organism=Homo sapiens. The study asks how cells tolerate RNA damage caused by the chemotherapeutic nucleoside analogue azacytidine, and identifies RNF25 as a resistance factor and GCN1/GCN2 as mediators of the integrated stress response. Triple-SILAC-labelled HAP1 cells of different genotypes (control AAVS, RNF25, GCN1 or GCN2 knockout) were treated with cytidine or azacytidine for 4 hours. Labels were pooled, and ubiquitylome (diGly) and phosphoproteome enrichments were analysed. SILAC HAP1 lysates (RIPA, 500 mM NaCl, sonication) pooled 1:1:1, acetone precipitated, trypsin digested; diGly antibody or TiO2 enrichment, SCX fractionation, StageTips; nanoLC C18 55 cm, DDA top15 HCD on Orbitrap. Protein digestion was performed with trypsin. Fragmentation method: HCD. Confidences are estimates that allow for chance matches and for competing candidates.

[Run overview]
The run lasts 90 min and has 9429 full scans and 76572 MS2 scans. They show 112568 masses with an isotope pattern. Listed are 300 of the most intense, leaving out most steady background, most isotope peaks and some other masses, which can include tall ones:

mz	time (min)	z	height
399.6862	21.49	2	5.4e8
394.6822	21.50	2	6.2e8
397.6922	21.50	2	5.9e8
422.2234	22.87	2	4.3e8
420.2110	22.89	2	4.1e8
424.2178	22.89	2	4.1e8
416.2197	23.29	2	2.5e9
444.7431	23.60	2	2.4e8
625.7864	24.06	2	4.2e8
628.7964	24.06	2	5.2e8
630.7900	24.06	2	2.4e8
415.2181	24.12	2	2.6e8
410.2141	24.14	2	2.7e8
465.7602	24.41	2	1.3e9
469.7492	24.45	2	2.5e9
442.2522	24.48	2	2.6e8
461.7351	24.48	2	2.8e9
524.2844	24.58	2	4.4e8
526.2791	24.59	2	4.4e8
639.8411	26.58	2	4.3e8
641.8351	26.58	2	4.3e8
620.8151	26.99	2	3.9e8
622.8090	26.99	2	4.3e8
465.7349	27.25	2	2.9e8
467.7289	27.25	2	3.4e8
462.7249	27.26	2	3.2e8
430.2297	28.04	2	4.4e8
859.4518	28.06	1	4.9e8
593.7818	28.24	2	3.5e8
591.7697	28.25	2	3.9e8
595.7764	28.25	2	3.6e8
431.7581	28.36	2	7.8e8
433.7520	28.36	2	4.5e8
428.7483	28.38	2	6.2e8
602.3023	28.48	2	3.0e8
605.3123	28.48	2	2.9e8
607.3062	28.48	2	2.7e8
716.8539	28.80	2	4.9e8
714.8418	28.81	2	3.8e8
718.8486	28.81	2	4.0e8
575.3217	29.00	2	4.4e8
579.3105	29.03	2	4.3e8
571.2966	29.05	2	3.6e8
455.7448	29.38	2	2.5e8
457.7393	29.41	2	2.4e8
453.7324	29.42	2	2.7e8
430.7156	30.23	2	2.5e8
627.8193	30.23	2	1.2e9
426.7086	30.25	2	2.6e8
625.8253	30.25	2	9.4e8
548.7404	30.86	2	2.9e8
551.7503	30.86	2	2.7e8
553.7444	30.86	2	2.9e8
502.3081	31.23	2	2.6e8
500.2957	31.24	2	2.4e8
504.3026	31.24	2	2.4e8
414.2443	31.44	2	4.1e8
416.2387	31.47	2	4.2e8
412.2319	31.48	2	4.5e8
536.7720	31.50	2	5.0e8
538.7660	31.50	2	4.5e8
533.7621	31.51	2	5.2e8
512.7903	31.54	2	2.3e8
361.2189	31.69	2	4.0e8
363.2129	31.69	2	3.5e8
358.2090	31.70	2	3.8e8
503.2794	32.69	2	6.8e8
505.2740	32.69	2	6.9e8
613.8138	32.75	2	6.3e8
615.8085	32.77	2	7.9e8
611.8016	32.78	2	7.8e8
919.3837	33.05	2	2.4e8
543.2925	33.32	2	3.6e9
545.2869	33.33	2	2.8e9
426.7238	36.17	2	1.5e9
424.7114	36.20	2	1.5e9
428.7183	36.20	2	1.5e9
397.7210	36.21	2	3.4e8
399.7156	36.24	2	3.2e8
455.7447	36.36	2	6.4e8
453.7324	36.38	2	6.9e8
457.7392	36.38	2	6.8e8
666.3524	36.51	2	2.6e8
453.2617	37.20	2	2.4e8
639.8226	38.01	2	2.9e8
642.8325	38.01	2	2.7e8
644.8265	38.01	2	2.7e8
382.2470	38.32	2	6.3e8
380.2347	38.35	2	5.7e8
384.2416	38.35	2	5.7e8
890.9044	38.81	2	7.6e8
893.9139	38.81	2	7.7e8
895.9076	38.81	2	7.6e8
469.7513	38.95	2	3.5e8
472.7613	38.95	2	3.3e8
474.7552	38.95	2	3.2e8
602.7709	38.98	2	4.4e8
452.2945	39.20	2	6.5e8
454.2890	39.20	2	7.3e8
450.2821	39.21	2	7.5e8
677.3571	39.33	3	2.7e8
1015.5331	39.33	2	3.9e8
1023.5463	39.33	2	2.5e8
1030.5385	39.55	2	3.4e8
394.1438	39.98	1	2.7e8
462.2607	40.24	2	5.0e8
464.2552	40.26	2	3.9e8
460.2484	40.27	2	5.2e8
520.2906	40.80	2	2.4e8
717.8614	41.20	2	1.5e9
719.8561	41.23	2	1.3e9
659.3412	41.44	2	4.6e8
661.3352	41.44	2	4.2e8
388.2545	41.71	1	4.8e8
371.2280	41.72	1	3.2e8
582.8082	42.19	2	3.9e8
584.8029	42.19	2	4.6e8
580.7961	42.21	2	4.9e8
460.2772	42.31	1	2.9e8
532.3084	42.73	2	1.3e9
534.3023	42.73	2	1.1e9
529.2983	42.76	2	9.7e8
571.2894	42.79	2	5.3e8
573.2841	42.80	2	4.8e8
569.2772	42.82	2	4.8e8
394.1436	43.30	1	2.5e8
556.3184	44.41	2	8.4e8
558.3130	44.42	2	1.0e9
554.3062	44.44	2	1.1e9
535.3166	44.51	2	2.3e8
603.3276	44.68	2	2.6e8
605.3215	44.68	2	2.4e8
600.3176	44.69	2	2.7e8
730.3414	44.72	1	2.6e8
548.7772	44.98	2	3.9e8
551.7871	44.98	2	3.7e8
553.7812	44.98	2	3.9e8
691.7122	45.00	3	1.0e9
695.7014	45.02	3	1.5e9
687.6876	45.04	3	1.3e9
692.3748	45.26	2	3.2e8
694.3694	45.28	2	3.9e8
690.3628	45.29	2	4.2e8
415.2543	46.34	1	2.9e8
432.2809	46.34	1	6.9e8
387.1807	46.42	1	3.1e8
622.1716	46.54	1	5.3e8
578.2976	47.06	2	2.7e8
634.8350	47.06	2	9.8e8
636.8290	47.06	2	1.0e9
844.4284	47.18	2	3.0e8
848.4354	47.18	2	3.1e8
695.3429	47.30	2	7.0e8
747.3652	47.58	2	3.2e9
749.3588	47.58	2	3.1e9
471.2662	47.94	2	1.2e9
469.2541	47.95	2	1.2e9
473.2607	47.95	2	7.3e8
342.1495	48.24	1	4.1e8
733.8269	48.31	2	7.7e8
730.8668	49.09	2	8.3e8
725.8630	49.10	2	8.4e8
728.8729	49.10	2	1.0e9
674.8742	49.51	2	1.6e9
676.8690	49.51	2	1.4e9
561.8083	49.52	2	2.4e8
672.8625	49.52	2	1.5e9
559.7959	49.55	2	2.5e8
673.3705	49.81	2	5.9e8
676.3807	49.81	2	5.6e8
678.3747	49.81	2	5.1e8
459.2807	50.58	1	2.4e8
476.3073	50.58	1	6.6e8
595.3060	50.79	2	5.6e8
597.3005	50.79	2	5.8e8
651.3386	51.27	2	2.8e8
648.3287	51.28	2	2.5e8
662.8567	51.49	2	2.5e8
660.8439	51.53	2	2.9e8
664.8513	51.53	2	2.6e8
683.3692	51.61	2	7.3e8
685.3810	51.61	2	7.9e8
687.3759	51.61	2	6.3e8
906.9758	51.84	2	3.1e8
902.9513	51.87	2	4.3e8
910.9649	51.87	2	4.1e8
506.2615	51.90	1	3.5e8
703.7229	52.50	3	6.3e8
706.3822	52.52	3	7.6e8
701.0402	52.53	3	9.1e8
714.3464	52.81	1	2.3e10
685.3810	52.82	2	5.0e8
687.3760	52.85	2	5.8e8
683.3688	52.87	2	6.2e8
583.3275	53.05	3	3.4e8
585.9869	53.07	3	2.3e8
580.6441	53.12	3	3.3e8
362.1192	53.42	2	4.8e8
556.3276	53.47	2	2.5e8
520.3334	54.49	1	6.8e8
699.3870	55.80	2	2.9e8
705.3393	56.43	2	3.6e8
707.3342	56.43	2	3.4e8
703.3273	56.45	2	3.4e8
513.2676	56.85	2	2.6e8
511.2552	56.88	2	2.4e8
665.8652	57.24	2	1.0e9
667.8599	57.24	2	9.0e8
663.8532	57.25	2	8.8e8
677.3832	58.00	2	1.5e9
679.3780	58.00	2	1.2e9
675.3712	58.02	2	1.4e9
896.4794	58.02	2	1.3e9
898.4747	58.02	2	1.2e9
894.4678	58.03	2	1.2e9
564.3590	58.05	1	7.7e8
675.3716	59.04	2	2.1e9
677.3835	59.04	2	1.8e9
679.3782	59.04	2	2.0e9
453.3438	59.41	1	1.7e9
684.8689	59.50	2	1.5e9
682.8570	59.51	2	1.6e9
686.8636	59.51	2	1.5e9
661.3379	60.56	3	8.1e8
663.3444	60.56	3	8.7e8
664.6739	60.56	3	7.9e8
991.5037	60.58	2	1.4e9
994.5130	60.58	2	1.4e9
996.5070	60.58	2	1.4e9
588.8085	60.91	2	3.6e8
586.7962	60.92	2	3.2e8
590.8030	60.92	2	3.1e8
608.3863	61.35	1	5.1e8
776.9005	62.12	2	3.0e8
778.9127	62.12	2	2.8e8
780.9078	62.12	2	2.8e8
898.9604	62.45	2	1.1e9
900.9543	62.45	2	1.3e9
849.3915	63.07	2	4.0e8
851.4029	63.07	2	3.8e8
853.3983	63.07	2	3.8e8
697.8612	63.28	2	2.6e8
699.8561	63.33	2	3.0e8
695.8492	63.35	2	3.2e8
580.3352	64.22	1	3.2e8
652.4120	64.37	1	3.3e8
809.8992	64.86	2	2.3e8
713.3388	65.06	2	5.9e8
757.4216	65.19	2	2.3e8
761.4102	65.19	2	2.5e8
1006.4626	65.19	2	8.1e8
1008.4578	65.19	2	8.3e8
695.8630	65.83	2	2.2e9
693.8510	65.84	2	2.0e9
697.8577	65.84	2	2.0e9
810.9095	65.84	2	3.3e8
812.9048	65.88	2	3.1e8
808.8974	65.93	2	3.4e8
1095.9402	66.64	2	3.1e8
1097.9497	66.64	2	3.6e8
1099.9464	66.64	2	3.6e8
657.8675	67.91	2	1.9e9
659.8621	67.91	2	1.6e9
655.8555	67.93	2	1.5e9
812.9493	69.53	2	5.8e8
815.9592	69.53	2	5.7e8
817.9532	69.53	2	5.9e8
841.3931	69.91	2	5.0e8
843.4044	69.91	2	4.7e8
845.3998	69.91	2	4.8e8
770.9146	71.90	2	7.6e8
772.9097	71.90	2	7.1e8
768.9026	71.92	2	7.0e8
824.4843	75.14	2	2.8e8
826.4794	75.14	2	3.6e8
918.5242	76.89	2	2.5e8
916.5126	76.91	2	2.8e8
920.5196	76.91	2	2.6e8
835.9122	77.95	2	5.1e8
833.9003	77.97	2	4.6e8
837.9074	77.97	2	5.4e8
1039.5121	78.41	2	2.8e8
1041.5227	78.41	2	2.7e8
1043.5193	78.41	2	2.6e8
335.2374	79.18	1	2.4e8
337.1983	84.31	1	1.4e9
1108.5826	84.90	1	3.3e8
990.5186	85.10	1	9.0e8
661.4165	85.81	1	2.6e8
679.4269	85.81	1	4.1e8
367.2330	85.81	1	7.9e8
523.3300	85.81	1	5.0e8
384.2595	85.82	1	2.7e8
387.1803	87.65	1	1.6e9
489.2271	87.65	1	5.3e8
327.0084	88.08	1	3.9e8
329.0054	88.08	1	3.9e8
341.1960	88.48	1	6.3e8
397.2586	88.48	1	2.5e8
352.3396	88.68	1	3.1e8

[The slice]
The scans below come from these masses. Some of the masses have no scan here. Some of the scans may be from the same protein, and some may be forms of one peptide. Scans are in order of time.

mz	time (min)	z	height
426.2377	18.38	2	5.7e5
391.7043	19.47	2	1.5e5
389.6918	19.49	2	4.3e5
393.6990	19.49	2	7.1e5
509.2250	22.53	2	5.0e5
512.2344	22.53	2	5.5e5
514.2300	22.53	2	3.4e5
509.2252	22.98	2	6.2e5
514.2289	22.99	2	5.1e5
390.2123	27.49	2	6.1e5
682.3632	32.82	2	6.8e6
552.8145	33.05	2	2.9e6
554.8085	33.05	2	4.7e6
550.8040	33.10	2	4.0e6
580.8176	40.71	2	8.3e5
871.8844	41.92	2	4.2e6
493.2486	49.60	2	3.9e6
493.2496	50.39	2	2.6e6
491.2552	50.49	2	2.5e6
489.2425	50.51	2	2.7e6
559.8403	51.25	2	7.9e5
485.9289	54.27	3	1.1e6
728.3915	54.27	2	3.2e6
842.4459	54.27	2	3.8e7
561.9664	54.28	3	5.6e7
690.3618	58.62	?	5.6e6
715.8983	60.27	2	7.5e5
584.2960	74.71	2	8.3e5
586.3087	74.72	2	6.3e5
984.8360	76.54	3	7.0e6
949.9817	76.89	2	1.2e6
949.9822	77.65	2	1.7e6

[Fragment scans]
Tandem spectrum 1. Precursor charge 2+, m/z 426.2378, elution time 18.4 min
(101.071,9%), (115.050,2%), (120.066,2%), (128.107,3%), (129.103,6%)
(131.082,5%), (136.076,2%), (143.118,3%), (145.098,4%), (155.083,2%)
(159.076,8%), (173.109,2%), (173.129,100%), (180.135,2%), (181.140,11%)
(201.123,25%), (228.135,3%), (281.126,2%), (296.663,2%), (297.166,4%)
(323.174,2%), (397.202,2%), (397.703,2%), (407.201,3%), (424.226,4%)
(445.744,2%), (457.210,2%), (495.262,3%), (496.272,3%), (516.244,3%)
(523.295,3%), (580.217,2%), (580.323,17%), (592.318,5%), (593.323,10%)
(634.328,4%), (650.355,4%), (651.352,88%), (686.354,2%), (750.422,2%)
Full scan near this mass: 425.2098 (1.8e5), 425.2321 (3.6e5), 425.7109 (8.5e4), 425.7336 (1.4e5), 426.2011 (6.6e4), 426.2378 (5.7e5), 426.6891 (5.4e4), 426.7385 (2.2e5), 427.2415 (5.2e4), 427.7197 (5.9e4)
Identified fragments: y1 at 181.140; y3 at 424.226; y4 at 523.295; y6 at 651.352; y7 at 750.422; b2 at 201.123; y3-NH3 at 407.201; y6-NH3 at 634.328; a2 at 173.129; internal VQ at 228.135; imm. Q at 101.071
Match: TVAGVQDR(+6.02) - 99%

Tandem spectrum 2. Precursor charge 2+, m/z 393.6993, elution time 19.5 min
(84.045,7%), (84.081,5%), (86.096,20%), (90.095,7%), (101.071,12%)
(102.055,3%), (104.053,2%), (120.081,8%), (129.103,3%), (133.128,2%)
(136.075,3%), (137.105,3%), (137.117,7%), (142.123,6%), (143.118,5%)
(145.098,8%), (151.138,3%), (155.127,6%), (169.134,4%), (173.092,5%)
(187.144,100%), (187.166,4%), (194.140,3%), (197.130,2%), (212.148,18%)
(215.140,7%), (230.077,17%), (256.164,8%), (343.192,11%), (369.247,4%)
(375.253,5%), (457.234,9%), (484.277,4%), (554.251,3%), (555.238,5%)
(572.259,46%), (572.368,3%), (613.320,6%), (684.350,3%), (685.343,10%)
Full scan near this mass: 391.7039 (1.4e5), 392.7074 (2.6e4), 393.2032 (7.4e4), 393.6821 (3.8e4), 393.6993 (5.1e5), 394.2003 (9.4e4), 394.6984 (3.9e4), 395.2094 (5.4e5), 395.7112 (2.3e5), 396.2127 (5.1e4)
Identified fragments: y1 at 155.127; y2 at 212.148; y3 at 343.192; y4 at 457.234; y5 at 572.259; y6 at 685.343; b2 at 215.140; y1-H2O at 137.117; y2-H2O at 194.140; y5-H2O at 554.251; y5-NH3 at 555.238; b2-H2O at 197.130; a2 at 187.144; internal DN at 230.077; imm. L/I at 86.096; imm. M at 104.053
Match: TIDNMGK(+8.01) - 99%

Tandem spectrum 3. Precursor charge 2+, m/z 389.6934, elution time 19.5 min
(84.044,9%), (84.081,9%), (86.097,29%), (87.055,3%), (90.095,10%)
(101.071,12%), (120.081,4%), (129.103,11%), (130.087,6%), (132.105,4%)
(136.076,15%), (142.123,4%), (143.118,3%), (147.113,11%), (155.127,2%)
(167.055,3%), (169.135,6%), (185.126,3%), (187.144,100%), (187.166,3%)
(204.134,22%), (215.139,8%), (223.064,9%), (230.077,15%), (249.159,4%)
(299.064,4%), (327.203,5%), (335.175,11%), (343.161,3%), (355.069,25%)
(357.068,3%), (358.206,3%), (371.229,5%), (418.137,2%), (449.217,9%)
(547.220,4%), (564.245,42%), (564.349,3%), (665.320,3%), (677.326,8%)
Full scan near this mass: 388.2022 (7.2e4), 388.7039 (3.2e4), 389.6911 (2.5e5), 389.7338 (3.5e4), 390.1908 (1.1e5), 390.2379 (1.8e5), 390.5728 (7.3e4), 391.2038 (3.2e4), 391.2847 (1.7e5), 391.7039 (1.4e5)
Against scan 2, the neutral mass is about 8.01 Da lighter. Recurring here: scan 2's b2. Shifted by that mass: that scan's y1 to 147.113, y2 to 204.134, y3 to 335.175, y4 to 449.217, y5 to 564.245.
Identified fragments: y1 at 147.113; y2 at 204.134; y3 at 335.175; y4 at 449.217; y5 at 564.245; y6 at 677.326; b2 at 215.139; y1-H2O at 129.103; y1-NH3 at 130.087; y5-NH3 at 547.220; a2 at 187.144; internal DN at 230.077; internal IDN at 343.161; internal DNMG at 418.137; imm. K-NH3 at 84.081; imm. L/I at 86.097; imm. N at 87.055
Match: TIDNMGK - 99%

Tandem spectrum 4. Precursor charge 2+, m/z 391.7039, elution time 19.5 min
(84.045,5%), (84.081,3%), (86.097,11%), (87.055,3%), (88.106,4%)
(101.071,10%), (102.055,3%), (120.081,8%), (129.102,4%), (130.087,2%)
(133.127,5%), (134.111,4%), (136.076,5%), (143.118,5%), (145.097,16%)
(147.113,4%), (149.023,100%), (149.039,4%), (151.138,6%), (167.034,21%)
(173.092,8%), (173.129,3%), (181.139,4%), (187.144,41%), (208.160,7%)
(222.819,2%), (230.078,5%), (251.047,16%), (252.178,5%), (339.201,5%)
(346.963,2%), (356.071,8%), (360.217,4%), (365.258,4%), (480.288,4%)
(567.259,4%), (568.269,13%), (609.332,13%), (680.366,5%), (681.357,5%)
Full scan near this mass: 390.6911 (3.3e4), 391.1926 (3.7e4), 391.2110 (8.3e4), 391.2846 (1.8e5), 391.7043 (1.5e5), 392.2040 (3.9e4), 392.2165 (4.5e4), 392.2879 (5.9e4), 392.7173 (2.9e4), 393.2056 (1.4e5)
Compared with scan 3, the neutral mass is about 4.02 Da heavier. Moved by the same mass: that scan's y1 to 151.138, y2 to 208.160, y3 to 339.201, y5 to 568.269, y6 to 681.357.
Identified fragments: y1 at 151.138; y2 at 208.160; y3 at 339.201; y5 at 568.269; y6 at 681.357; y1-H2O at 133.127; y1-NH3 at 134.111; a2 at 187.144; imm. L/I at 86.097; imm. N at 87.055
Match: TIDNMGK(+4.03) - 90%

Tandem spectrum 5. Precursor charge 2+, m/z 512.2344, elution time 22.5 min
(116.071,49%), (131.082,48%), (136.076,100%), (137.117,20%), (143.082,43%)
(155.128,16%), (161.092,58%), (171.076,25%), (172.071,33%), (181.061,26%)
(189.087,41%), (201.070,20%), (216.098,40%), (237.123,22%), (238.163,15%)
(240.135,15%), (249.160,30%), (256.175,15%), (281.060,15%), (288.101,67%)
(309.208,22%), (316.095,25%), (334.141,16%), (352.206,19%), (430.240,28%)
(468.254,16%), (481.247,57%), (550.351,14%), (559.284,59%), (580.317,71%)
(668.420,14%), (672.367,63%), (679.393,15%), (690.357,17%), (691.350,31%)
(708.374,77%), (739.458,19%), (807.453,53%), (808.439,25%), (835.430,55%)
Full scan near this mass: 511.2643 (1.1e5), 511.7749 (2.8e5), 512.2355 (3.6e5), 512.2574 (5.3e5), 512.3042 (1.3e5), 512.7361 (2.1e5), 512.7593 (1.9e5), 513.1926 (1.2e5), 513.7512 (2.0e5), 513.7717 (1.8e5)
Identified fragments: y2 at 238.163; y3 at 352.206; y4 at 481.247; y5 at 580.317; y6 at 708.374; b2 at 316.095; y6-H2O at 690.357; y6-NH3 at 691.350; a2 at 288.101
Match: SC[+125.0477]QVENGR[+6.0201] - 90%

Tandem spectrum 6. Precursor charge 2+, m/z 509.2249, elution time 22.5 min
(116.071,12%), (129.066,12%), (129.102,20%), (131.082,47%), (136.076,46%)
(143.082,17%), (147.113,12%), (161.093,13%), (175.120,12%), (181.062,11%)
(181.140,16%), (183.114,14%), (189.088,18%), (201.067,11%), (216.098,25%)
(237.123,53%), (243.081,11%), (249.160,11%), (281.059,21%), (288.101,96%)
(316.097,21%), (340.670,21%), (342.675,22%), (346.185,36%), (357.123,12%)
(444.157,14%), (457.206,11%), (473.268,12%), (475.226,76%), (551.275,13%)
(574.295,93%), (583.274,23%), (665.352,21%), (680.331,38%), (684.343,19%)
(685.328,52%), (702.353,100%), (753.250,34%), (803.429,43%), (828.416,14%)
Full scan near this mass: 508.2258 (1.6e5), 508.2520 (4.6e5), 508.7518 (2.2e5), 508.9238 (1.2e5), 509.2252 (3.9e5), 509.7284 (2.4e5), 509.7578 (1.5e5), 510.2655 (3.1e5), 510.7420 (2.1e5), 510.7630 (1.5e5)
Against scan 5, the neutral mass is about 6.02 Da lighter. Shared peaks include scan 5's b2. Moved by the same mass: scan 5's y3 to 346.185, y4 to 475.226, y5 to 574.295, y6 to 702.353.
Identified fragments: y1 at 175.120; y3 at 346.185; y4 at 475.226; y5 at 574.295; y6 at 702.353; b2 at 316.097; b3 at 444.157; y6-H2O at 684.343; y6-NH3 at 685.328; y6-H2O²⁺ at 342.675; a2 at 288.101; internal C[+125.0477]Q at 357.123
Match: SC[+125.0477]QVENGR - 90%

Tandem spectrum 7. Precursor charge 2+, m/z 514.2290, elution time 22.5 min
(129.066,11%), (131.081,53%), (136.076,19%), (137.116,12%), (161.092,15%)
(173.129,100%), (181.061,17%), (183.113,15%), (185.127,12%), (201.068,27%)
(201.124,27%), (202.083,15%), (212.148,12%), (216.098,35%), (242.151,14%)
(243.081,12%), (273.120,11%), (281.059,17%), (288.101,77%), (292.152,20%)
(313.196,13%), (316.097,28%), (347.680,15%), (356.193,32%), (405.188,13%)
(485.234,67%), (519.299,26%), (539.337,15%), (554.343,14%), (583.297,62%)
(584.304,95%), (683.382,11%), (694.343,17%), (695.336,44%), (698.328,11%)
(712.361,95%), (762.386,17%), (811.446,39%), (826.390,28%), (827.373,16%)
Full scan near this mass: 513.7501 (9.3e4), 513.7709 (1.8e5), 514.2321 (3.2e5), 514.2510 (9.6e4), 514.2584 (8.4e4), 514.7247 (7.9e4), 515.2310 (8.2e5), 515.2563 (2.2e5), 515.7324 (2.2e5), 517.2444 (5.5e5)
Against scan 6, this peptide measures about 10.01 Da heavier. Recurring here: scan 6's b2. Shifted by that mass: that scan's y1 to 185.127, y3 to 356.193, y4 to 485.234, y5 to 584.304, y6 to 712.361.
Identified fragments: y1 at 185.127; y2 at 242.151; y3 at 356.193; y4 at 485.234; y5 at 584.304; y6 at 712.361; b2 at 316.097; y6-H2O at 694.343; y6-NH3 at 695.336; y6-H2O²⁺ at 347.680; a2 at 288.101
Match: SC[+125.0477]QVENGR[+10.0083] - 90%

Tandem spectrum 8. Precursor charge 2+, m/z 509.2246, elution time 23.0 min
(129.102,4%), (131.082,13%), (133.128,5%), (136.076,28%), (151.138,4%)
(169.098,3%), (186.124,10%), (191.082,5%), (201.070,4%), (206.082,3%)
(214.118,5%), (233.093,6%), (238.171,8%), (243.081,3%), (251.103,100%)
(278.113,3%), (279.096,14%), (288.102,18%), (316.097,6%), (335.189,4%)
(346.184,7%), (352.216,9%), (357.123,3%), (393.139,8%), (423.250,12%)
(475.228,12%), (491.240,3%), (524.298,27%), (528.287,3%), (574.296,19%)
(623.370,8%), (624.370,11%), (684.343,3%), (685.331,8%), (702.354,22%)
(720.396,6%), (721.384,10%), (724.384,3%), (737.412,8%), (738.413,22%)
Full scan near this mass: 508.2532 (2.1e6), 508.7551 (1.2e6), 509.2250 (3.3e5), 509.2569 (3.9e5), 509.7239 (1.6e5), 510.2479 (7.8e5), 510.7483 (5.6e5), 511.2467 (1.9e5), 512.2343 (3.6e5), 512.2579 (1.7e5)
Same precursor as scan 6 and at about the same time. Recurring here: that scan's b2, y3, y4, y5 and y6.
Identified fragments: y3 at 346.184; y4 at 475.228; y5 at 574.296; y6 at 702.354; b2 at 316.097; y6-H2O at 684.343; y6-NH3 at 685.331; a2 at 288.102
Match: SC[+125.0477]QVENGR - 90%

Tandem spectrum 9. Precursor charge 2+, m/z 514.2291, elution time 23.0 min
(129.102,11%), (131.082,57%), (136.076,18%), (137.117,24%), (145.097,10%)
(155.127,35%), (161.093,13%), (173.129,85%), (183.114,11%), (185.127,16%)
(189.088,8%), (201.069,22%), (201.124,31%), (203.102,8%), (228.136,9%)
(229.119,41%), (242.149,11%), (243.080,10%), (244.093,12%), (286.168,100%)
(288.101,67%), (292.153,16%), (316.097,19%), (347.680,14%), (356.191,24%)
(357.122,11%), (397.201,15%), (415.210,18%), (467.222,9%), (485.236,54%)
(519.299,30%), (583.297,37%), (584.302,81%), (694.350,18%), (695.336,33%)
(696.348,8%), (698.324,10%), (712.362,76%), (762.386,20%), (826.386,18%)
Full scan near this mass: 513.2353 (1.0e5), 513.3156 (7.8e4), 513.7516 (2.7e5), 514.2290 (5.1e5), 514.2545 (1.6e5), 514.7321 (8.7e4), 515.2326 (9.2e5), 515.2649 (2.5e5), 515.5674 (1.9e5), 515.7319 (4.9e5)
Same precursor as scan 7 and at about the same time. Shared peaks include that scan's b2, y1, y2, y3, y4, y5 and y6.
Identified fragments: y1 at 185.127; y2 at 242.149; y3 at 356.191; y4 at 485.236; y5 at 584.302; y6 at 712.362; b2 at 316.097; y4-H2O at 467.222; y6-H2O at 694.350; y6-NH3 at 695.336; y6-H2O²⁺ at 347.680; a2 at 288.101
Match: SC[+125.0477]QVENGR[+10.0083] - 90%

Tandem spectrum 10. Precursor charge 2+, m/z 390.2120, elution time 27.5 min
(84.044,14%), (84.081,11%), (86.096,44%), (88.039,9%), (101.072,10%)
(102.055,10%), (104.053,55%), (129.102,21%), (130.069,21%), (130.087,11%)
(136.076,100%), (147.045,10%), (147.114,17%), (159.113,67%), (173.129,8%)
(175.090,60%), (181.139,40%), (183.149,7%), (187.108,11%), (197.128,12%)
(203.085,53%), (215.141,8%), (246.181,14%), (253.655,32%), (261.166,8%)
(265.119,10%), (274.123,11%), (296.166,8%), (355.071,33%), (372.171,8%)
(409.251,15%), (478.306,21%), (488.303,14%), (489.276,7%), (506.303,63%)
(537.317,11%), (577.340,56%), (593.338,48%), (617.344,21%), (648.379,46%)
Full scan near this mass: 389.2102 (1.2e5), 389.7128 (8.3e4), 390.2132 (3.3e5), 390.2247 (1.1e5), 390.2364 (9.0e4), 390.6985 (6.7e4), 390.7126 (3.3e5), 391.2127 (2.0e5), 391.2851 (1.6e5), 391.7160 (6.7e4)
Identified fragments: y1 at 181.139; y2 at 296.166; y3 at 409.251; y4 at 506.303; y4²⁺ at 253.655; y5 at 577.340; y6 at 648.379; b2 at 203.085; b3 at 274.123; y4-NH3 at 489.276; a2 at 175.090; imm. L/I at 86.096; imm. D at 88.039; imm. M at 104.053
Match: MAAPIDR(+6.02) - 99%

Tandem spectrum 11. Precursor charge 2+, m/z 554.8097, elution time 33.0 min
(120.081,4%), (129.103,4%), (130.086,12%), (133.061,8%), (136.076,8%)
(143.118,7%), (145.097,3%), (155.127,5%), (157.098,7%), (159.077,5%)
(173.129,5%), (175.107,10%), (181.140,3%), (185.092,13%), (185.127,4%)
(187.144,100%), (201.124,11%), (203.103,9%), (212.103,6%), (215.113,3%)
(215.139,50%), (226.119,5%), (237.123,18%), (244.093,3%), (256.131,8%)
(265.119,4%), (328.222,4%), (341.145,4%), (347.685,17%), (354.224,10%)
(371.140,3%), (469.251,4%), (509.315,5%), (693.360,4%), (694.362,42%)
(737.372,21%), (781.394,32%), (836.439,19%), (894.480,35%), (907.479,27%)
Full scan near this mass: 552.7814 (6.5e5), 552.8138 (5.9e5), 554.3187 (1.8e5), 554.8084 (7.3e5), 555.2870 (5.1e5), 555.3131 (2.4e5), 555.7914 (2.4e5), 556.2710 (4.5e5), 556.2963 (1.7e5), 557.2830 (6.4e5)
Identified fragments: y1 at 155.127; y4 at 354.224; y5 at 469.251; y7 at 694.362; y7²⁺ at 347.685; y8 at 781.394; y9 at 894.480; b2 at 215.139; b3 at 328.222; a2 at 187.144; internal SP-CO at 157.098; internal LS-CO at 173.129; internal SP at 185.092; internal LS at 201.124; internal PQ at 226.119; internal QD at 244.093; internal PQD at 341.145
Match: TLLSPQDGAAK(+8.01) - 99%

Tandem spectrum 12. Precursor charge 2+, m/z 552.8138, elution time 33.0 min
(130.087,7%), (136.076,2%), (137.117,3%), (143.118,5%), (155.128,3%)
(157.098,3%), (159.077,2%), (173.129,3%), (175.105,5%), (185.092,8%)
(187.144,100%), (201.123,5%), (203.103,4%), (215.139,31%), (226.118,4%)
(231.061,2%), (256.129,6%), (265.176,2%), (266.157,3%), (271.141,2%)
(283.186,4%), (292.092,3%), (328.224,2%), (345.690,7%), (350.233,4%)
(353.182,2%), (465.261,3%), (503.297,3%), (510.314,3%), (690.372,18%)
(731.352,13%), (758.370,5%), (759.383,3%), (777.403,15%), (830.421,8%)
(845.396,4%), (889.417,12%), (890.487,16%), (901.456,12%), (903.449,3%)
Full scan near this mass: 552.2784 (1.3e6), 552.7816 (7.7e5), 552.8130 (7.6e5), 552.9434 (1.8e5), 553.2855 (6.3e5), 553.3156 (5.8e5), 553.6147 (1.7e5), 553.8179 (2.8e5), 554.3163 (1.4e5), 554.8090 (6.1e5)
Against scan 11, the neutral mass is about 3.99 Da lighter. Shared peaks include scan 11's b2 and b3. Moved by the same mass, divided by the ion's charge: that scan's y4 to 350.233, y5 to 465.261, y7 to 690.372, y7²⁺ to 345.690, y8 to 777.403.
Identified fragments: y4 at 350.233; y5 at 465.261; y7 at 690.372; y7²⁺ at 345.690; y8 at 777.403; y9 at 890.487; b2 at 215.139; b3 at 328.224; a2 at 187.144; internal SP-CO at 157.098; internal LS-CO at 173.129; internal SP at 185.092; internal LS at 201.123; internal PQ at 226.118
Match: TLLSPQDGAAK(+4.03) - 99%

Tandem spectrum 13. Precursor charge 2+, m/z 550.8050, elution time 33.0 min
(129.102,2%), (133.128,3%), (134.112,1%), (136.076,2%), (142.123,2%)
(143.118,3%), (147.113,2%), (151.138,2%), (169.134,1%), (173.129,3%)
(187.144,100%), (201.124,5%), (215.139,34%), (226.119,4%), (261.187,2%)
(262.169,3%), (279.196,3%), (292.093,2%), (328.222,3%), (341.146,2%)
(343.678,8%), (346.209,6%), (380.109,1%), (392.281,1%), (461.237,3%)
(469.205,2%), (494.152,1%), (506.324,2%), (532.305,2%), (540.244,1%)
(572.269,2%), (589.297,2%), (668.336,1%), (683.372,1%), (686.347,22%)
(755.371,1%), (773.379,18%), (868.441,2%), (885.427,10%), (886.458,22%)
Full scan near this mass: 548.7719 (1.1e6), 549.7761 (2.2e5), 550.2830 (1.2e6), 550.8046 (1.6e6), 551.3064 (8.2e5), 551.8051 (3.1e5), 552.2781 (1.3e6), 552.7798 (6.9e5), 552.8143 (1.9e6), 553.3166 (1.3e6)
Compared with scan 12, this peptide measures about 4.02 Da lighter. Recurring here: that scan's b2 and b3. Shifted by that mass, divided by the ion's charge: that scan's y4 to 346.209, y5 to 461.237, y7 to 686.347, y7²⁺ to 343.678, y8 to 773.379.
Identified fragments: y1 at 147.113; y4 at 346.209; y5 at 461.237; y6 at 589.297; y7 at 686.347; y7²⁺ at 343.678; y8 at 773.379; y9 at 886.458; b2 at 215.139; b3 at 328.222; y1-H2O at 129.102; y2-NH3 at 201.124; y6-NH3 at 572.269; y7-H2O at 668.336; y8-H2O at 755.371; a2 at 187.144; internal PQ at 226.119; internal PQD at 341.146; internal PQDGA at 469.205; internal PQDGAA at 540.244
Match: TLLSPQDGAAK - 99%

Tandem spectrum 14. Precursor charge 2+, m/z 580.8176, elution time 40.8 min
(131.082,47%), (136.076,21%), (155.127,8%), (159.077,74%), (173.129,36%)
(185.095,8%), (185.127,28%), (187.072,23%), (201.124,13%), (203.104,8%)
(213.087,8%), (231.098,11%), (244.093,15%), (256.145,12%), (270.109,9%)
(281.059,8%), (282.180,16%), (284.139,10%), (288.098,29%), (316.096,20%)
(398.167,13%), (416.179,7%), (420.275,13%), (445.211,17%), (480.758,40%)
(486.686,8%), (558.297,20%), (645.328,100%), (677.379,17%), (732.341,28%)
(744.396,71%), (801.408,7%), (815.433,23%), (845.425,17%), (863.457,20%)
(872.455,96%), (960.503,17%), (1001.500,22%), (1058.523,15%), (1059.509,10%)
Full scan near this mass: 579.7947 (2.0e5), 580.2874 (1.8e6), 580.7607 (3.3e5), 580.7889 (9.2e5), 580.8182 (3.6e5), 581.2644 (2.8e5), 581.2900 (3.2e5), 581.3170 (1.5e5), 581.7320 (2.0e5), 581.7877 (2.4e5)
Identified fragments: y4 at 420.275; y6 at 677.379; y7 at 863.457; y8 at 960.503; y8²⁺ at 480.758; b2 at 201.124; a2 at 173.129
Match: TVPWEQPATK(+4.03) - 75%

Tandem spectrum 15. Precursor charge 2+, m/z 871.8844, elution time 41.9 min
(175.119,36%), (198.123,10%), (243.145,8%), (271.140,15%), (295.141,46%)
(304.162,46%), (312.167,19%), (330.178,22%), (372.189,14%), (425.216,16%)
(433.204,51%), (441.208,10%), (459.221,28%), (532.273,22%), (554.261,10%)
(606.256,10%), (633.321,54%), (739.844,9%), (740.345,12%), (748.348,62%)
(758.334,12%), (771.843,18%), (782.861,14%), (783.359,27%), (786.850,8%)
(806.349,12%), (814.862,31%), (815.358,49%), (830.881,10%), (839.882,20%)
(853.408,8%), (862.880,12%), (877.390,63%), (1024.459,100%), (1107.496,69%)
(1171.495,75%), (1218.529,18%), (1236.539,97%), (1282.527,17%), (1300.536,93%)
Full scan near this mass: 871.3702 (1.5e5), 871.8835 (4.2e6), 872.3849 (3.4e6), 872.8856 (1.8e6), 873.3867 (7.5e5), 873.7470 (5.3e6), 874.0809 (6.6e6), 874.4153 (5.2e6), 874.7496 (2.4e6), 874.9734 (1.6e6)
Identified fragments: y1 at 175.119; y2 at 304.162; y3 at 433.204; y4 at 532.273; y5 at 633.321; y6 at 748.348; y7 at 877.390; y8 at 1024.459; y9 at 1171.495; y10 at 1300.536; y11²⁺ at 771.843; y12²⁺ at 815.358; y9-CH4SO at 1107.496; y10-CH4SO at 1236.539; y10-H2O at 1282.527; y11-CH4SO²⁺ at 739.844; y12-CH4SO²⁺ at 783.359; y12-H2O²⁺ at 806.349; b3-H2O at 425.216; b4-H2O at 554.261; precursor-CH4SO²⁺ at 839.882; precursor-H2O²⁺ at 862.880; internal SK(+114.04)-H2O at 312.167; internal SK(+114.04) at 330.178; internal K(+114.04)E at 372.189; internal SK(+114.04)E-H2O at 441.208; internal SK(+114.04)E at 459.221; internal SK(+114.04)EM(+15.99) at 606.256; y11-CH4SO²⁺ iso1 at 740.345
Match: (+42.01)-ASK(+114.04)EM(+15.99)FEDTVEER - 99%

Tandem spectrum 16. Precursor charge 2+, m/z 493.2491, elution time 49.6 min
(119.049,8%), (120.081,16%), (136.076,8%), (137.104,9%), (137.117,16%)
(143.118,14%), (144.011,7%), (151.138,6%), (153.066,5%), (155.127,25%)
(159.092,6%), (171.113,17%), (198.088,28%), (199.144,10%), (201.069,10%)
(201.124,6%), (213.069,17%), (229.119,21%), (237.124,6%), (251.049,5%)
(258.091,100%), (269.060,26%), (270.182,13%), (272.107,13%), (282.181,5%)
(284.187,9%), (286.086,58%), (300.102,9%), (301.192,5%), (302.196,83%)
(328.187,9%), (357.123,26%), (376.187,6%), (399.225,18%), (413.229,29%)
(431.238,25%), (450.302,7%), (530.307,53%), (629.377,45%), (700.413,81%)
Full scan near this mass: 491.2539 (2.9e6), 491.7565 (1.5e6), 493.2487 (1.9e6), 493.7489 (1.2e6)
Identified fragments: y1 at 155.127; y2 at 302.196; y3 at 431.238; y4 at 530.307; y5 at 629.377; y6 at 700.413; b2 at 286.086; b3 at 357.123; y1-H2O at 137.117; y2-H2O at 284.187; y3-H2O at 413.229; a2 at 258.091; internal AV-CO at 143.118; internal AV at 171.113; internal VV at 199.144; internal VE-CO at 201.124; internal VE at 229.119; internal AVV at 270.182; internal C[+125.0477]A-CO at 272.107; internal C[+125.0477]A at 300.102; internal VVE at 328.187; internal VEF at 376.187; internal AVVE at 399.225; imm. F at 120.081
Match: GC[+125.0477]AVVEFK[+8.0142] - 90%

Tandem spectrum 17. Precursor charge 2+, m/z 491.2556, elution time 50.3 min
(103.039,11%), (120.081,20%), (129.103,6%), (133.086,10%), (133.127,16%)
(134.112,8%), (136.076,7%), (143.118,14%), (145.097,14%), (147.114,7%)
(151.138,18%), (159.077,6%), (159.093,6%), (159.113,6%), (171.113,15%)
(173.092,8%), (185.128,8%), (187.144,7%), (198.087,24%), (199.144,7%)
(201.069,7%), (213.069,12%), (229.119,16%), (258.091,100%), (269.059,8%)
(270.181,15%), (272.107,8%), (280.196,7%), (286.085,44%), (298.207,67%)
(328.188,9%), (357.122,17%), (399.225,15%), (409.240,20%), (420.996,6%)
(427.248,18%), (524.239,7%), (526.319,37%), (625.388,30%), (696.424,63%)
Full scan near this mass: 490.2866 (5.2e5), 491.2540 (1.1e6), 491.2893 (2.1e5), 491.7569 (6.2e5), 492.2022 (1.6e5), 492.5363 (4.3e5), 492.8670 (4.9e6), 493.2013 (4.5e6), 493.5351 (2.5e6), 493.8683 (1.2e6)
Compared with scan 16, this peptide measures about 3.99 Da lighter. Shared peaks include scan 16's b2 and b3. Shifted by that mass: that scan's y1 to 151.138, y2 to 298.207, y3 to 427.248, y4 to 526.319, y5 to 625.388.
Identified fragments: y1 at 151.138; y2 at 298.207; y3 at 427.248; y4 at 526.319; y5 at 625.388; y6 at 696.424; b2 at 286.085; b3 at 357.122; y1-H2O at 133.127; y1-NH3 at 134.112; y2-H2O at 280.196; y3-H2O at 409.240; a2 at 258.091; internal AV-CO at 143.118; internal AV at 171.113; internal VV at 199.144; internal VE at 229.119; internal AVV at 270.181; internal VVE at 328.188; internal AVVE at 399.225; imm. F at 120.081
Match: GC[+125.0477]AVVEFK[+4.0251] - 90%

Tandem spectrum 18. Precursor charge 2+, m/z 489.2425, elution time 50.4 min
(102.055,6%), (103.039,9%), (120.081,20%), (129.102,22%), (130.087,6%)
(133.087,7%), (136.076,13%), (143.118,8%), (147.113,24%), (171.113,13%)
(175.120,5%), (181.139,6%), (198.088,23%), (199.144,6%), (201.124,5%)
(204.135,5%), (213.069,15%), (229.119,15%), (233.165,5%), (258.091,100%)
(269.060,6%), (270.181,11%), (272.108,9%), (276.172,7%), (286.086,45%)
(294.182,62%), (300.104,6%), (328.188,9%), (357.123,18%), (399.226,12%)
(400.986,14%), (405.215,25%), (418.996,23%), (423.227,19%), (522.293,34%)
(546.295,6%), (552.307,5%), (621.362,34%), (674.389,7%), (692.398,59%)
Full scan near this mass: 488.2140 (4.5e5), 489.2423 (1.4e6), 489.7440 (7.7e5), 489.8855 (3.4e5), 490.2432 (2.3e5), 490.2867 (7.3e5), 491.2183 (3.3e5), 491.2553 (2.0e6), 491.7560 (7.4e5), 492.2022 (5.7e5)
Compared with scan 17, the neutral mass is about 4.03 Da lighter. Recurring here: that scan's b2 and b3. Moved by the same mass: that scan's y1 to 147.113, y2 to 294.182, y3 to 423.227, y4 to 522.293, y5 to 621.362.
Identified fragments: y1 at 147.113; y2 at 294.182; y3 at 423.227; y4 at 522.293; y5 at 621.362; y6 at 692.398; b2 at 286.086; b3 at 357.123; y1-H2O at 129.102; y1-NH3 at 130.087; y2-H2O at 276.172; y3-H2O at 405.215; y6-H2O at 674.389; a2 at 258.091; internal AV-CO at 143.118; internal AV at 171.113; internal VV at 199.144; internal VE-CO at 201.124; internal VE at 229.119; internal AVV at 270.181; internal C[+125.0477]A-CO at 272.108; internal C[+125.0477]A at 300.104; internal VVE at 328.188; internal AVVE at 399.226; imm. E at 102.055; imm. F at 120.081
Match: GC[+125.0477]AVVEFK - 90%

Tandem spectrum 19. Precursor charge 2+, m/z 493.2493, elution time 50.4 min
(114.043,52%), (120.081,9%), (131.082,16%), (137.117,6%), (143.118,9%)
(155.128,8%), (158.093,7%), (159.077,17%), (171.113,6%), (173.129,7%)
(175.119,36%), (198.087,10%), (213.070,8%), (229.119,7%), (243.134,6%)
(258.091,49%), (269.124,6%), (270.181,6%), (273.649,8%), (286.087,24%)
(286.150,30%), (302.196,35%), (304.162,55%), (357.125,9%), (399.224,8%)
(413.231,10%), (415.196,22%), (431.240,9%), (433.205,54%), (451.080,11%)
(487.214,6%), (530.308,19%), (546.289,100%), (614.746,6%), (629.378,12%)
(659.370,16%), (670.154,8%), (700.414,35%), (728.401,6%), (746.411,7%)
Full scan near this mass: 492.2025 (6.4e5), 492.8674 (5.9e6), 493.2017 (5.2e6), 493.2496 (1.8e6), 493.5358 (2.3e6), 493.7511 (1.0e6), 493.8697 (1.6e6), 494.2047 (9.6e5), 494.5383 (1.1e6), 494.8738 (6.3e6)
The same precursor as scan 16. Shared peaks include that scan's b2, b3, y1, y2, y3, y4, y5 and y6.
Identified fragments: y1 at 155.128; y2 at 302.196; y3 at 431.240; y4 at 530.308; y5 at 629.378; y6 at 700.414; b2 at 286.087; b3 at 357.125; y1-H2O at 137.117; y3-H2O at 413.231; a2 at 258.091; internal AVV at 270.181; internal AVVE at 399.224; imm. F at 120.081
Match: GC[+125.0477]AVVEFK[+8.0142] - 90%

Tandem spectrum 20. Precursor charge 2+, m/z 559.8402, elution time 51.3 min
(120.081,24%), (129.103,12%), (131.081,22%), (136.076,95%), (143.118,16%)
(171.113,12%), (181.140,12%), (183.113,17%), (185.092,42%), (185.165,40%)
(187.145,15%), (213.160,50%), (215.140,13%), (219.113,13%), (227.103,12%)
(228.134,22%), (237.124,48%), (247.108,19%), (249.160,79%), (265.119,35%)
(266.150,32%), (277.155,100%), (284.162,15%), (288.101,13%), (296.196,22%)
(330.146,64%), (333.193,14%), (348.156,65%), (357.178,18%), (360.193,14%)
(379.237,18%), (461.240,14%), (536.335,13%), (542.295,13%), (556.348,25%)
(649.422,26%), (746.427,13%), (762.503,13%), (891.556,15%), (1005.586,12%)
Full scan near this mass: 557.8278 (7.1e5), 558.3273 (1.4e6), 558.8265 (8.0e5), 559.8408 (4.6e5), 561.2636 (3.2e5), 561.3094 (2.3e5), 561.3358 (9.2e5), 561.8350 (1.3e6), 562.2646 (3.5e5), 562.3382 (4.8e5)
Identified fragments: y5 at 536.335; y6 at 649.422; y7 at 762.503; y8 at 891.556; y9 at 1005.586; b2 at 228.134; b3 at 357.178
Match: INEILSNALK(+4.03) - 85%

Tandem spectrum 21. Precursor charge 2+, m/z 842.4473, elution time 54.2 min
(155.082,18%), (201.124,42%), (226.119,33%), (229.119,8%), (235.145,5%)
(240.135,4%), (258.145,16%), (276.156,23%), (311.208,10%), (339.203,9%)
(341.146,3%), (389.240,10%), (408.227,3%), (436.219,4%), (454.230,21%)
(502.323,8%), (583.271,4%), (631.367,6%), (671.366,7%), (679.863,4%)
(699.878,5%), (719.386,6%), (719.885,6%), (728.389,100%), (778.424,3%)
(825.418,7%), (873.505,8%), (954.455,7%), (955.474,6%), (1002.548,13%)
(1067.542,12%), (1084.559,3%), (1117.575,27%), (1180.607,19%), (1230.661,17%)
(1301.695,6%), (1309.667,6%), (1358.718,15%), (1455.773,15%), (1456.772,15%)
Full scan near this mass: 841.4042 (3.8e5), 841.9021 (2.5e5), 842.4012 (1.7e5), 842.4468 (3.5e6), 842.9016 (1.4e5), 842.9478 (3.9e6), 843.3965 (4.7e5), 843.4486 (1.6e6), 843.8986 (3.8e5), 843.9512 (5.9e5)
Identified fragments: y2 at 276.156; y3 at 389.240; y4 at 502.323; y5 at 631.367; y6 at 873.505; y7 at 1002.548; y8 at 1117.575; y9 at 1230.661; y10 at 1301.695; y11 at 1358.718; y11²⁺ at 679.863; y12 at 1455.773; y12²⁺ at 728.389; b2 at 229.119; b5 at 454.230; y2-H2O at 258.145; y12-H2O²⁺ at 719.386; b5-H2O at 436.219; b10-NH3²⁺ at 583.271; a2 at 201.124; internal PG at 155.082; internal PGA at 226.119; internal LPGA at 339.203; y12-H2O²⁺ iso1 at 719.885; y12 iso1 at 1456.772
Match: DLPGALDEK(+114.04)ELIEK - 99%

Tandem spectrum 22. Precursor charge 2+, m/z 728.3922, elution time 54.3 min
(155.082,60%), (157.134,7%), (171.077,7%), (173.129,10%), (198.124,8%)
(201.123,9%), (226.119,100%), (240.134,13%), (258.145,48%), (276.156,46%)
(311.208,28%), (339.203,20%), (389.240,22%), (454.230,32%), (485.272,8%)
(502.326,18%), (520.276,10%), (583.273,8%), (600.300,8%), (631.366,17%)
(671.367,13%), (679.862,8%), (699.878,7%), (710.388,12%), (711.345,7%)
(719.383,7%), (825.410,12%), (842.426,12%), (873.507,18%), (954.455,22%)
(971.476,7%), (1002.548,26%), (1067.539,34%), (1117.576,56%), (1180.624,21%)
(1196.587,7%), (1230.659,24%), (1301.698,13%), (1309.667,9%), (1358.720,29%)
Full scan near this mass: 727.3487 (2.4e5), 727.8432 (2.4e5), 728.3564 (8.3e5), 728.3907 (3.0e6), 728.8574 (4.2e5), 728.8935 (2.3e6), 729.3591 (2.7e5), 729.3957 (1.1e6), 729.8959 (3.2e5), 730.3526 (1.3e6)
Compared with scan 21, the neutral mass is about 228.11 Da lighter. The two peak together, so the shorter may have broken off the longer in the ion source. Recurring here: scan 21's y5, y6, y7, y8, y9, y10, y11 and y11²⁺. Shifted by that mass: that scan's b5 to 226.119 (b3 here).
Identified fragments: y2 at 276.156; y3 at 389.240; y4 at 502.326; y5 at 631.366; y6 at 873.507; y7 at 1002.548; y8 at 1117.576; y9 at 1230.659; y10 at 1301.698; y11 at 1358.720; y11²⁺ at 679.862; b2 at 155.082; b3 at 226.119; b4 at 339.203; b5 at 454.230; b6 at 583.273; b7 at 825.410; b8 at 954.455; b9 at 1067.539; b10 at 1180.624; b11 at 1309.667; y2-H2O at 258.145; a3 at 198.124; a4 at 311.208; precursor-H2O²⁺ at 719.383; internal K(+114.04)EL at 485.272; internal LDEK(+114.04) at 600.300
Match: PGALDEK(+114.04)ELIEK - 99%

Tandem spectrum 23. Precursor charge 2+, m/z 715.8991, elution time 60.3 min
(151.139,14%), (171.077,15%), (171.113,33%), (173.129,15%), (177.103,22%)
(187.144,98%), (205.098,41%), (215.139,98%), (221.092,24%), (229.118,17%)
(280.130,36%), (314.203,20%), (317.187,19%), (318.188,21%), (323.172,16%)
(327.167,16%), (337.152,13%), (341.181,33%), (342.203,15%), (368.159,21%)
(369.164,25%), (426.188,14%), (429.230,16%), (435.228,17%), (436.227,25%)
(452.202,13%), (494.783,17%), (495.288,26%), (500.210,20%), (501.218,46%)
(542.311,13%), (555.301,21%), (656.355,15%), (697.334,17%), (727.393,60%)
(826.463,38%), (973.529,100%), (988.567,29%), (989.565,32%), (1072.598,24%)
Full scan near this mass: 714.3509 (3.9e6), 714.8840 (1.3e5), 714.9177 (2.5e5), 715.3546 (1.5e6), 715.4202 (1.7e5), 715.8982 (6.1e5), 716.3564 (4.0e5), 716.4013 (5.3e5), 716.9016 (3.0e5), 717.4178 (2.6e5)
Identified fragments: y1 at 151.139; y2 at 314.203; y3 at 429.230; y4 at 542.311; y5 at 656.355; y6 at 727.393; y7 at 826.463; y8 at 973.529; y9 at 1072.598; b2 at 171.113; b4-H2O at 341.181
Match: LGSTVFVANLDYK(+4.03) - 99%

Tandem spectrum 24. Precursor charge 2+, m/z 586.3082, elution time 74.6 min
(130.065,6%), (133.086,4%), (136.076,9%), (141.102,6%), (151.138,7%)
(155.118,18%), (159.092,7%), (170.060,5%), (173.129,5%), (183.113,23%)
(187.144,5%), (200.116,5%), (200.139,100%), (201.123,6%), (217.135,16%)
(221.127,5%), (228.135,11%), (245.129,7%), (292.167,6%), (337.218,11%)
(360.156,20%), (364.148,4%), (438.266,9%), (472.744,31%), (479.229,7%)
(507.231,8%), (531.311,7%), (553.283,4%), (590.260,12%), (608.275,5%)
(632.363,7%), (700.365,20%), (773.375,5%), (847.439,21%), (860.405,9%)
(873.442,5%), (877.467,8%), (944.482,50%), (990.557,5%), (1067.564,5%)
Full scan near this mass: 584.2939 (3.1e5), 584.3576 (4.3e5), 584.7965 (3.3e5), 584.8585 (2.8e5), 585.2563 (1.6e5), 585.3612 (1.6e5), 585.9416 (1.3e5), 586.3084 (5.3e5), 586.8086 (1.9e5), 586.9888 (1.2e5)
Identified fragments: y1 at 151.138; y2 at 337.218; y3 at 438.266; y5 at 700.365; y6 at 847.439; y7 at 944.482; y7²⁺ at 472.744; b2 at 228.135; a2 at 200.139; internal PF-CO at 217.135; internal PF at 245.129; internal PFD at 360.156; internal DFT at 364.148; internal PFDFT at 608.275; imm. W at 159.092
Match: NLPFDFTWK(+4.03) - 99%

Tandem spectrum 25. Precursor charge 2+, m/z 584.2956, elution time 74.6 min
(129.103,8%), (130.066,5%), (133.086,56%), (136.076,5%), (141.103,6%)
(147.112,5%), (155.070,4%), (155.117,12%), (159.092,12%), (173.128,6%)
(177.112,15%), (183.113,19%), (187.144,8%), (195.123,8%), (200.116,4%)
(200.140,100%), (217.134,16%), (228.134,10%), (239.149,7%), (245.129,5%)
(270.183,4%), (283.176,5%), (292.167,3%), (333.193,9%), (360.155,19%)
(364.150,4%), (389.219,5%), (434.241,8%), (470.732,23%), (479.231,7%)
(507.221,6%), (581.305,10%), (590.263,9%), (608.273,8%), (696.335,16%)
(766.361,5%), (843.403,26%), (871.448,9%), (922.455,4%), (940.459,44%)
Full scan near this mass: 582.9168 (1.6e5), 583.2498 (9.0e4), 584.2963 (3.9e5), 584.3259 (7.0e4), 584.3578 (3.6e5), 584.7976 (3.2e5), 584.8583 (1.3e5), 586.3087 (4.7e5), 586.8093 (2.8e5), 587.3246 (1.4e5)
Against scan 24, this peptide measures about 4.03 Da lighter. Shared peaks include that scan's b2. Shifted by that mass: that scan's y1 to 147.112, y2 to 333.193, y3 to 434.241, y5 to 696.335, y6 to 843.403.
Identified fragments: y1 at 147.112; y2 at 333.193; y3 at 434.241; y4 at 581.305; y5 at 696.335; y6 at 843.403; y7 at 940.459; y7²⁺ at 470.732; b2 at 228.134; y1-H2O at 129.103; y7-H2O at 922.455; a2 at 200.140; internal PF-CO at 217.134; internal PF at 245.129; internal PFD at 360.155; internal DFT at 364.150; internal PFDF at 507.221; internal PFDFT at 608.273; imm. W at 159.092
Match: NLPFDFTWK - 99%

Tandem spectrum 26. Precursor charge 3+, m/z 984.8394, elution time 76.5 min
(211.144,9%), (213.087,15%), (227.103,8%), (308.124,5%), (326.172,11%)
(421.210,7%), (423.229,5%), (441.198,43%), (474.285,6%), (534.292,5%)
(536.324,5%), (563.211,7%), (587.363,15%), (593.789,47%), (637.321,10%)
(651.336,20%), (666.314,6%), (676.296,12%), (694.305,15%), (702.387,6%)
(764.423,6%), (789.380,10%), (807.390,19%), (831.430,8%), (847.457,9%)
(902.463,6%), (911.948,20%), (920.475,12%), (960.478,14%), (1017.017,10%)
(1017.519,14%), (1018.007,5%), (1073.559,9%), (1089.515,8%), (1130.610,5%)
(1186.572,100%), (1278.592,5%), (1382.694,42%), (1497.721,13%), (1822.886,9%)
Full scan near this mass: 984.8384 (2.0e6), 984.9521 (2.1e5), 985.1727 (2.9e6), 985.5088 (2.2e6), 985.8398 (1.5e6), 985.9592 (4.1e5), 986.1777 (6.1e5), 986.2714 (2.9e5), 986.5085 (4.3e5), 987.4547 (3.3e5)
Identified fragments: y4 at 587.363; y5 at 702.387; y6 at 831.430; y7 at 960.478; y8 at 1089.515; y9 at 1186.572; y9²⁺ at 593.789; y11 at 1382.694; y12 at 1497.721; y15 at 1822.886; y15²⁺ at 911.948; y17²⁺ at 1017.017; y18²⁺ at 1073.559; b7 at 694.305; b8 at 807.390; b9 at 920.475; b10 at 1017.519; b11 at 1130.610; b7-H2O at 676.296; b8-H2O at 789.380; b9-H2O at 902.463; a7 at 666.314; internal IP at 211.144; internal PD at 213.087; internal PE at 227.103; internal SGY at 308.124; internal LPD at 326.172; internal SGYI at 421.210; internal PDID at 441.198; internal PDIDPV at 637.321; internal PLPDID at 651.336
Match: LSADSGYIIPLPDIDPVPEEEDLGK(+114.04)R - 99%

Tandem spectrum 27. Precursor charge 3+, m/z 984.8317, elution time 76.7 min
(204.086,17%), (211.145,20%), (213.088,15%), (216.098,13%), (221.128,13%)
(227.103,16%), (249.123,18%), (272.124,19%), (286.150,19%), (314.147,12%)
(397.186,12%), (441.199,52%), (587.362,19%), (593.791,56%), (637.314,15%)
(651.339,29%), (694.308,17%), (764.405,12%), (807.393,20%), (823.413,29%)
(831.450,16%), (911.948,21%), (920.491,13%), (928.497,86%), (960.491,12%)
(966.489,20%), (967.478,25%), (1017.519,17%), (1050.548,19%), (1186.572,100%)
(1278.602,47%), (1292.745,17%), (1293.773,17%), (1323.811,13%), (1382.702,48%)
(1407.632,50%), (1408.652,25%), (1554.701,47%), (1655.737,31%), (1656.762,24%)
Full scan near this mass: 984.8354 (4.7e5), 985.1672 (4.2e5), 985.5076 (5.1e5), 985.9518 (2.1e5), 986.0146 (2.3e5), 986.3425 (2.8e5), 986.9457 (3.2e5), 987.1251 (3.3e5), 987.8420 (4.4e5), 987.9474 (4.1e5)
The same precursor as scan 26 and at about the same time. Shared peaks include scan 26's b8, b10, y4, y7, y9, y9²⁺, y11 and y15²⁺.
Identified fragments: y4 at 587.362; y7 at 960.491; y9 at 1186.572; y9²⁺ at 593.791; y11 at 1382.702; y15²⁺ at 911.948; b7 at 694.308; b8 at 807.393; b10 at 1017.519; internal PDID at 441.199; internal PLPDID at 651.339
Match: LSADSGYIIPLPDIDPVPEEEDLGK(+114.04)R - 90%

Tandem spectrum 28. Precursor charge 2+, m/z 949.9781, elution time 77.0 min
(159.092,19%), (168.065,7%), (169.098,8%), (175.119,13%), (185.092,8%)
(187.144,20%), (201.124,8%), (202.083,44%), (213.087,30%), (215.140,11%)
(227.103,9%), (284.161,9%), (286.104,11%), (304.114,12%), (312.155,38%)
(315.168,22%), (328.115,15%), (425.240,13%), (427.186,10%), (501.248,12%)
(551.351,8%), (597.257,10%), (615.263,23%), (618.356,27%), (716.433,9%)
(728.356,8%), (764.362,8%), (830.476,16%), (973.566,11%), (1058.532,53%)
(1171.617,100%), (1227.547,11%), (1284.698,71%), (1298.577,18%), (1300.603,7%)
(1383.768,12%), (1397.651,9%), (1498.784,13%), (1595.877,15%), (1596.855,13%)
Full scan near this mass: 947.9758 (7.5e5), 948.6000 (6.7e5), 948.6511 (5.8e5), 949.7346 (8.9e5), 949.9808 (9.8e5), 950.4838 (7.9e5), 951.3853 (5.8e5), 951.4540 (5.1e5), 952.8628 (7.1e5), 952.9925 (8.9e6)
Identified fragments: y1 at 175.119; y6 at 716.433; y7 at 830.476; y8 at 1058.532; y9 at 1171.617; y10 at 1284.698; y11 at 1383.768; y12 at 1498.784; b3 at 304.114; b6 at 615.263; b3-H2O at 286.104; b6-H2O at 597.257; internal DP-CO at 185.092; internal NS at 202.083; internal DP at 213.087; internal PDV at 312.155; internal DPD at 328.115; internal PDVI at 425.240; internal DPDV at 427.186
Match: TSDPDVILC[+125.0477]NSVELIR - 90%

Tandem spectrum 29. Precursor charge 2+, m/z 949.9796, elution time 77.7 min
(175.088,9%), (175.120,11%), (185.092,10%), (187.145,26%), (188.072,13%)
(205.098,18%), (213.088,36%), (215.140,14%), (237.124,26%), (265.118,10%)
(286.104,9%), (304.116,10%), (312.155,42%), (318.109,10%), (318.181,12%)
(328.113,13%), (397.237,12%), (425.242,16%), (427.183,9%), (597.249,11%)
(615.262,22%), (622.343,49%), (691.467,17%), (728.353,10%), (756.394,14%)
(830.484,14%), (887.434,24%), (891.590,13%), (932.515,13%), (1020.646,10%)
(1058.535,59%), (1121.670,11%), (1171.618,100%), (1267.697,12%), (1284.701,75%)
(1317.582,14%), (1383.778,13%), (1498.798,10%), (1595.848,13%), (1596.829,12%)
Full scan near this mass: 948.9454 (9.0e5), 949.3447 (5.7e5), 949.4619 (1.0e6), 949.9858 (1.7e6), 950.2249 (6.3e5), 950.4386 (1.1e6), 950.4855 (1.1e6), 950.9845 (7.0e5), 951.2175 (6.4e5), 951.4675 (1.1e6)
Same precursor as scan 28. Shared peaks include scan 28's b6, y1, y7, y8, y9, y10, y11 and y12.
Identified fragments: y1 at 175.120; y7 at 830.484; y8 at 1058.535; y9 at 1171.618; y10 at 1284.701; y11 at 1383.778; y12 at 1498.798; y13 at 1595.848; b3 at 304.116; b6 at 615.262; b7 at 728.353; b3-H2O at 286.104; b6-H2O at 597.249; internal DP-CO at 185.092; internal DP at 213.088; internal PDV at 312.155; internal DPD at 328.113; internal PDVI at 425.242; internal DPDV at 427.183
Match: TSDPDVILC[+125.0477]NSVELIR - 90%

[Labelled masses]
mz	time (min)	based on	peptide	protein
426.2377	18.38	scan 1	TVAGVQDR(+6.02)	TTYH3
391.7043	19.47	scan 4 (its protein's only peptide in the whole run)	TIDNMGK(+4.03)	MAOA (rests on one peptide)
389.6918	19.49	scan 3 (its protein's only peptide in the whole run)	TIDNMGK	MAOA (rests on one peptide)
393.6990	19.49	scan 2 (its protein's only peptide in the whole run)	TIDNMGK(+8.01)	MAOA (rests on one peptide)
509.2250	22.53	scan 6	SC[+125.0477]QVENGR	MBNL1 (or a close relative)
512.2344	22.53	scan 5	SC[+125.0477]QVENGR[+6.0201]	MBNL1 (or a close relative)
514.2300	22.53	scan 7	SC[+125.0477]QVENGR[+10.0083]	MBNL1 (or a close relative)
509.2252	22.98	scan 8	SC[+125.0477]QVENGR	MBNL1 (or a close relative)
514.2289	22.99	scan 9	SC[+125.0477]QVENGR[+10.0083]	MBNL1 (or a close relative)
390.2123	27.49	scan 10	MAAPIDR(+6.02)	HNRNPM
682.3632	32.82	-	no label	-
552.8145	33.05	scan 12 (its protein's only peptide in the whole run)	TLLSPQDGAAK(+4.03)	IFT172 (rests on one peptide)
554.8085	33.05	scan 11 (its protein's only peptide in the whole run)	TLLSPQDGAAK(+8.01)	IFT172 (rests on one peptide)
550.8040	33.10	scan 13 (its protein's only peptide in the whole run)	TLLSPQDGAAK	IFT172 (rests on one peptide)
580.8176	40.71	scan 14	TVPWEQPATK(+4.03) (uncertain)	TTYH3, if the peptide is right
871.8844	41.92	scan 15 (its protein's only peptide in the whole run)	(+42.01)-ASK(+114.04)EM(+15.99)FEDTVEER	RBBP7 (rests on one peptide)
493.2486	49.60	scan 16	GC[+125.0477]AVVEFK[+8.0142]	HNRNPM
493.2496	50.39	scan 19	GC[+125.0477]AVVEFK[+8.0142]	HNRNPM
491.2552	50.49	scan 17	GC[+125.0477]AVVEFK[+4.0251]	HNRNPM
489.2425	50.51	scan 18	GC[+125.0477]AVVEFK	HNRNPM
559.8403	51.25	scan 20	INEILSNALK(+4.03)	HNRNPM
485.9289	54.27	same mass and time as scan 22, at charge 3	PGALDEK(+114.04)ELIEK	ARL8A
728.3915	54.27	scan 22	PGALDEK(+114.04)ELIEK	ARL8A
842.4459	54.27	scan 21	DLPGALDEK(+114.04)ELIEK	ARL8A
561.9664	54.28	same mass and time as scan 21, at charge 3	DLPGALDEK(+114.04)ELIEK	ARL8A
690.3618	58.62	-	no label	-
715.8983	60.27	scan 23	LGSTVFVANLDYK(+4.03)	HNRNPM
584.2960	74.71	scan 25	NLPFDFTWK	HNRNPM
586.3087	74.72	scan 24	NLPFDFTWK(+4.03)	HNRNPM
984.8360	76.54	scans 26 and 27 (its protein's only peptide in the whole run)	LSADSGYIIPLPDIDPVPEEEDLGK(+114.04)R	PDGFRA (rests on one peptide)
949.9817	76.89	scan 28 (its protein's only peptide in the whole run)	TSDPDVILC[+125.0477]NSVELIR	SLC7A6OS (rests on one peptide)
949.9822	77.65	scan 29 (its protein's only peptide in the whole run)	TSDPDVILC[+125.0477]NSVELIR	SLC7A6OS (rests on one peptide)

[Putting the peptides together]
- Scans 10, 16, 17, 18, 19, 20, 23, 24 and 25: 5 peptides of Heterogeneous nuclear ribonucleoprotein M (HNRNPM, P52272). These scans cover residues 113-120, 202-214, 372-381, 497-503 and 659-667 of its 730 residues.
- Scans 21 and 22: 2 peptides of ADP-ribosylation factor-like protein 8A (ARL8A, Q96BM9). These scans cover residues 133-146 of its 186 residues.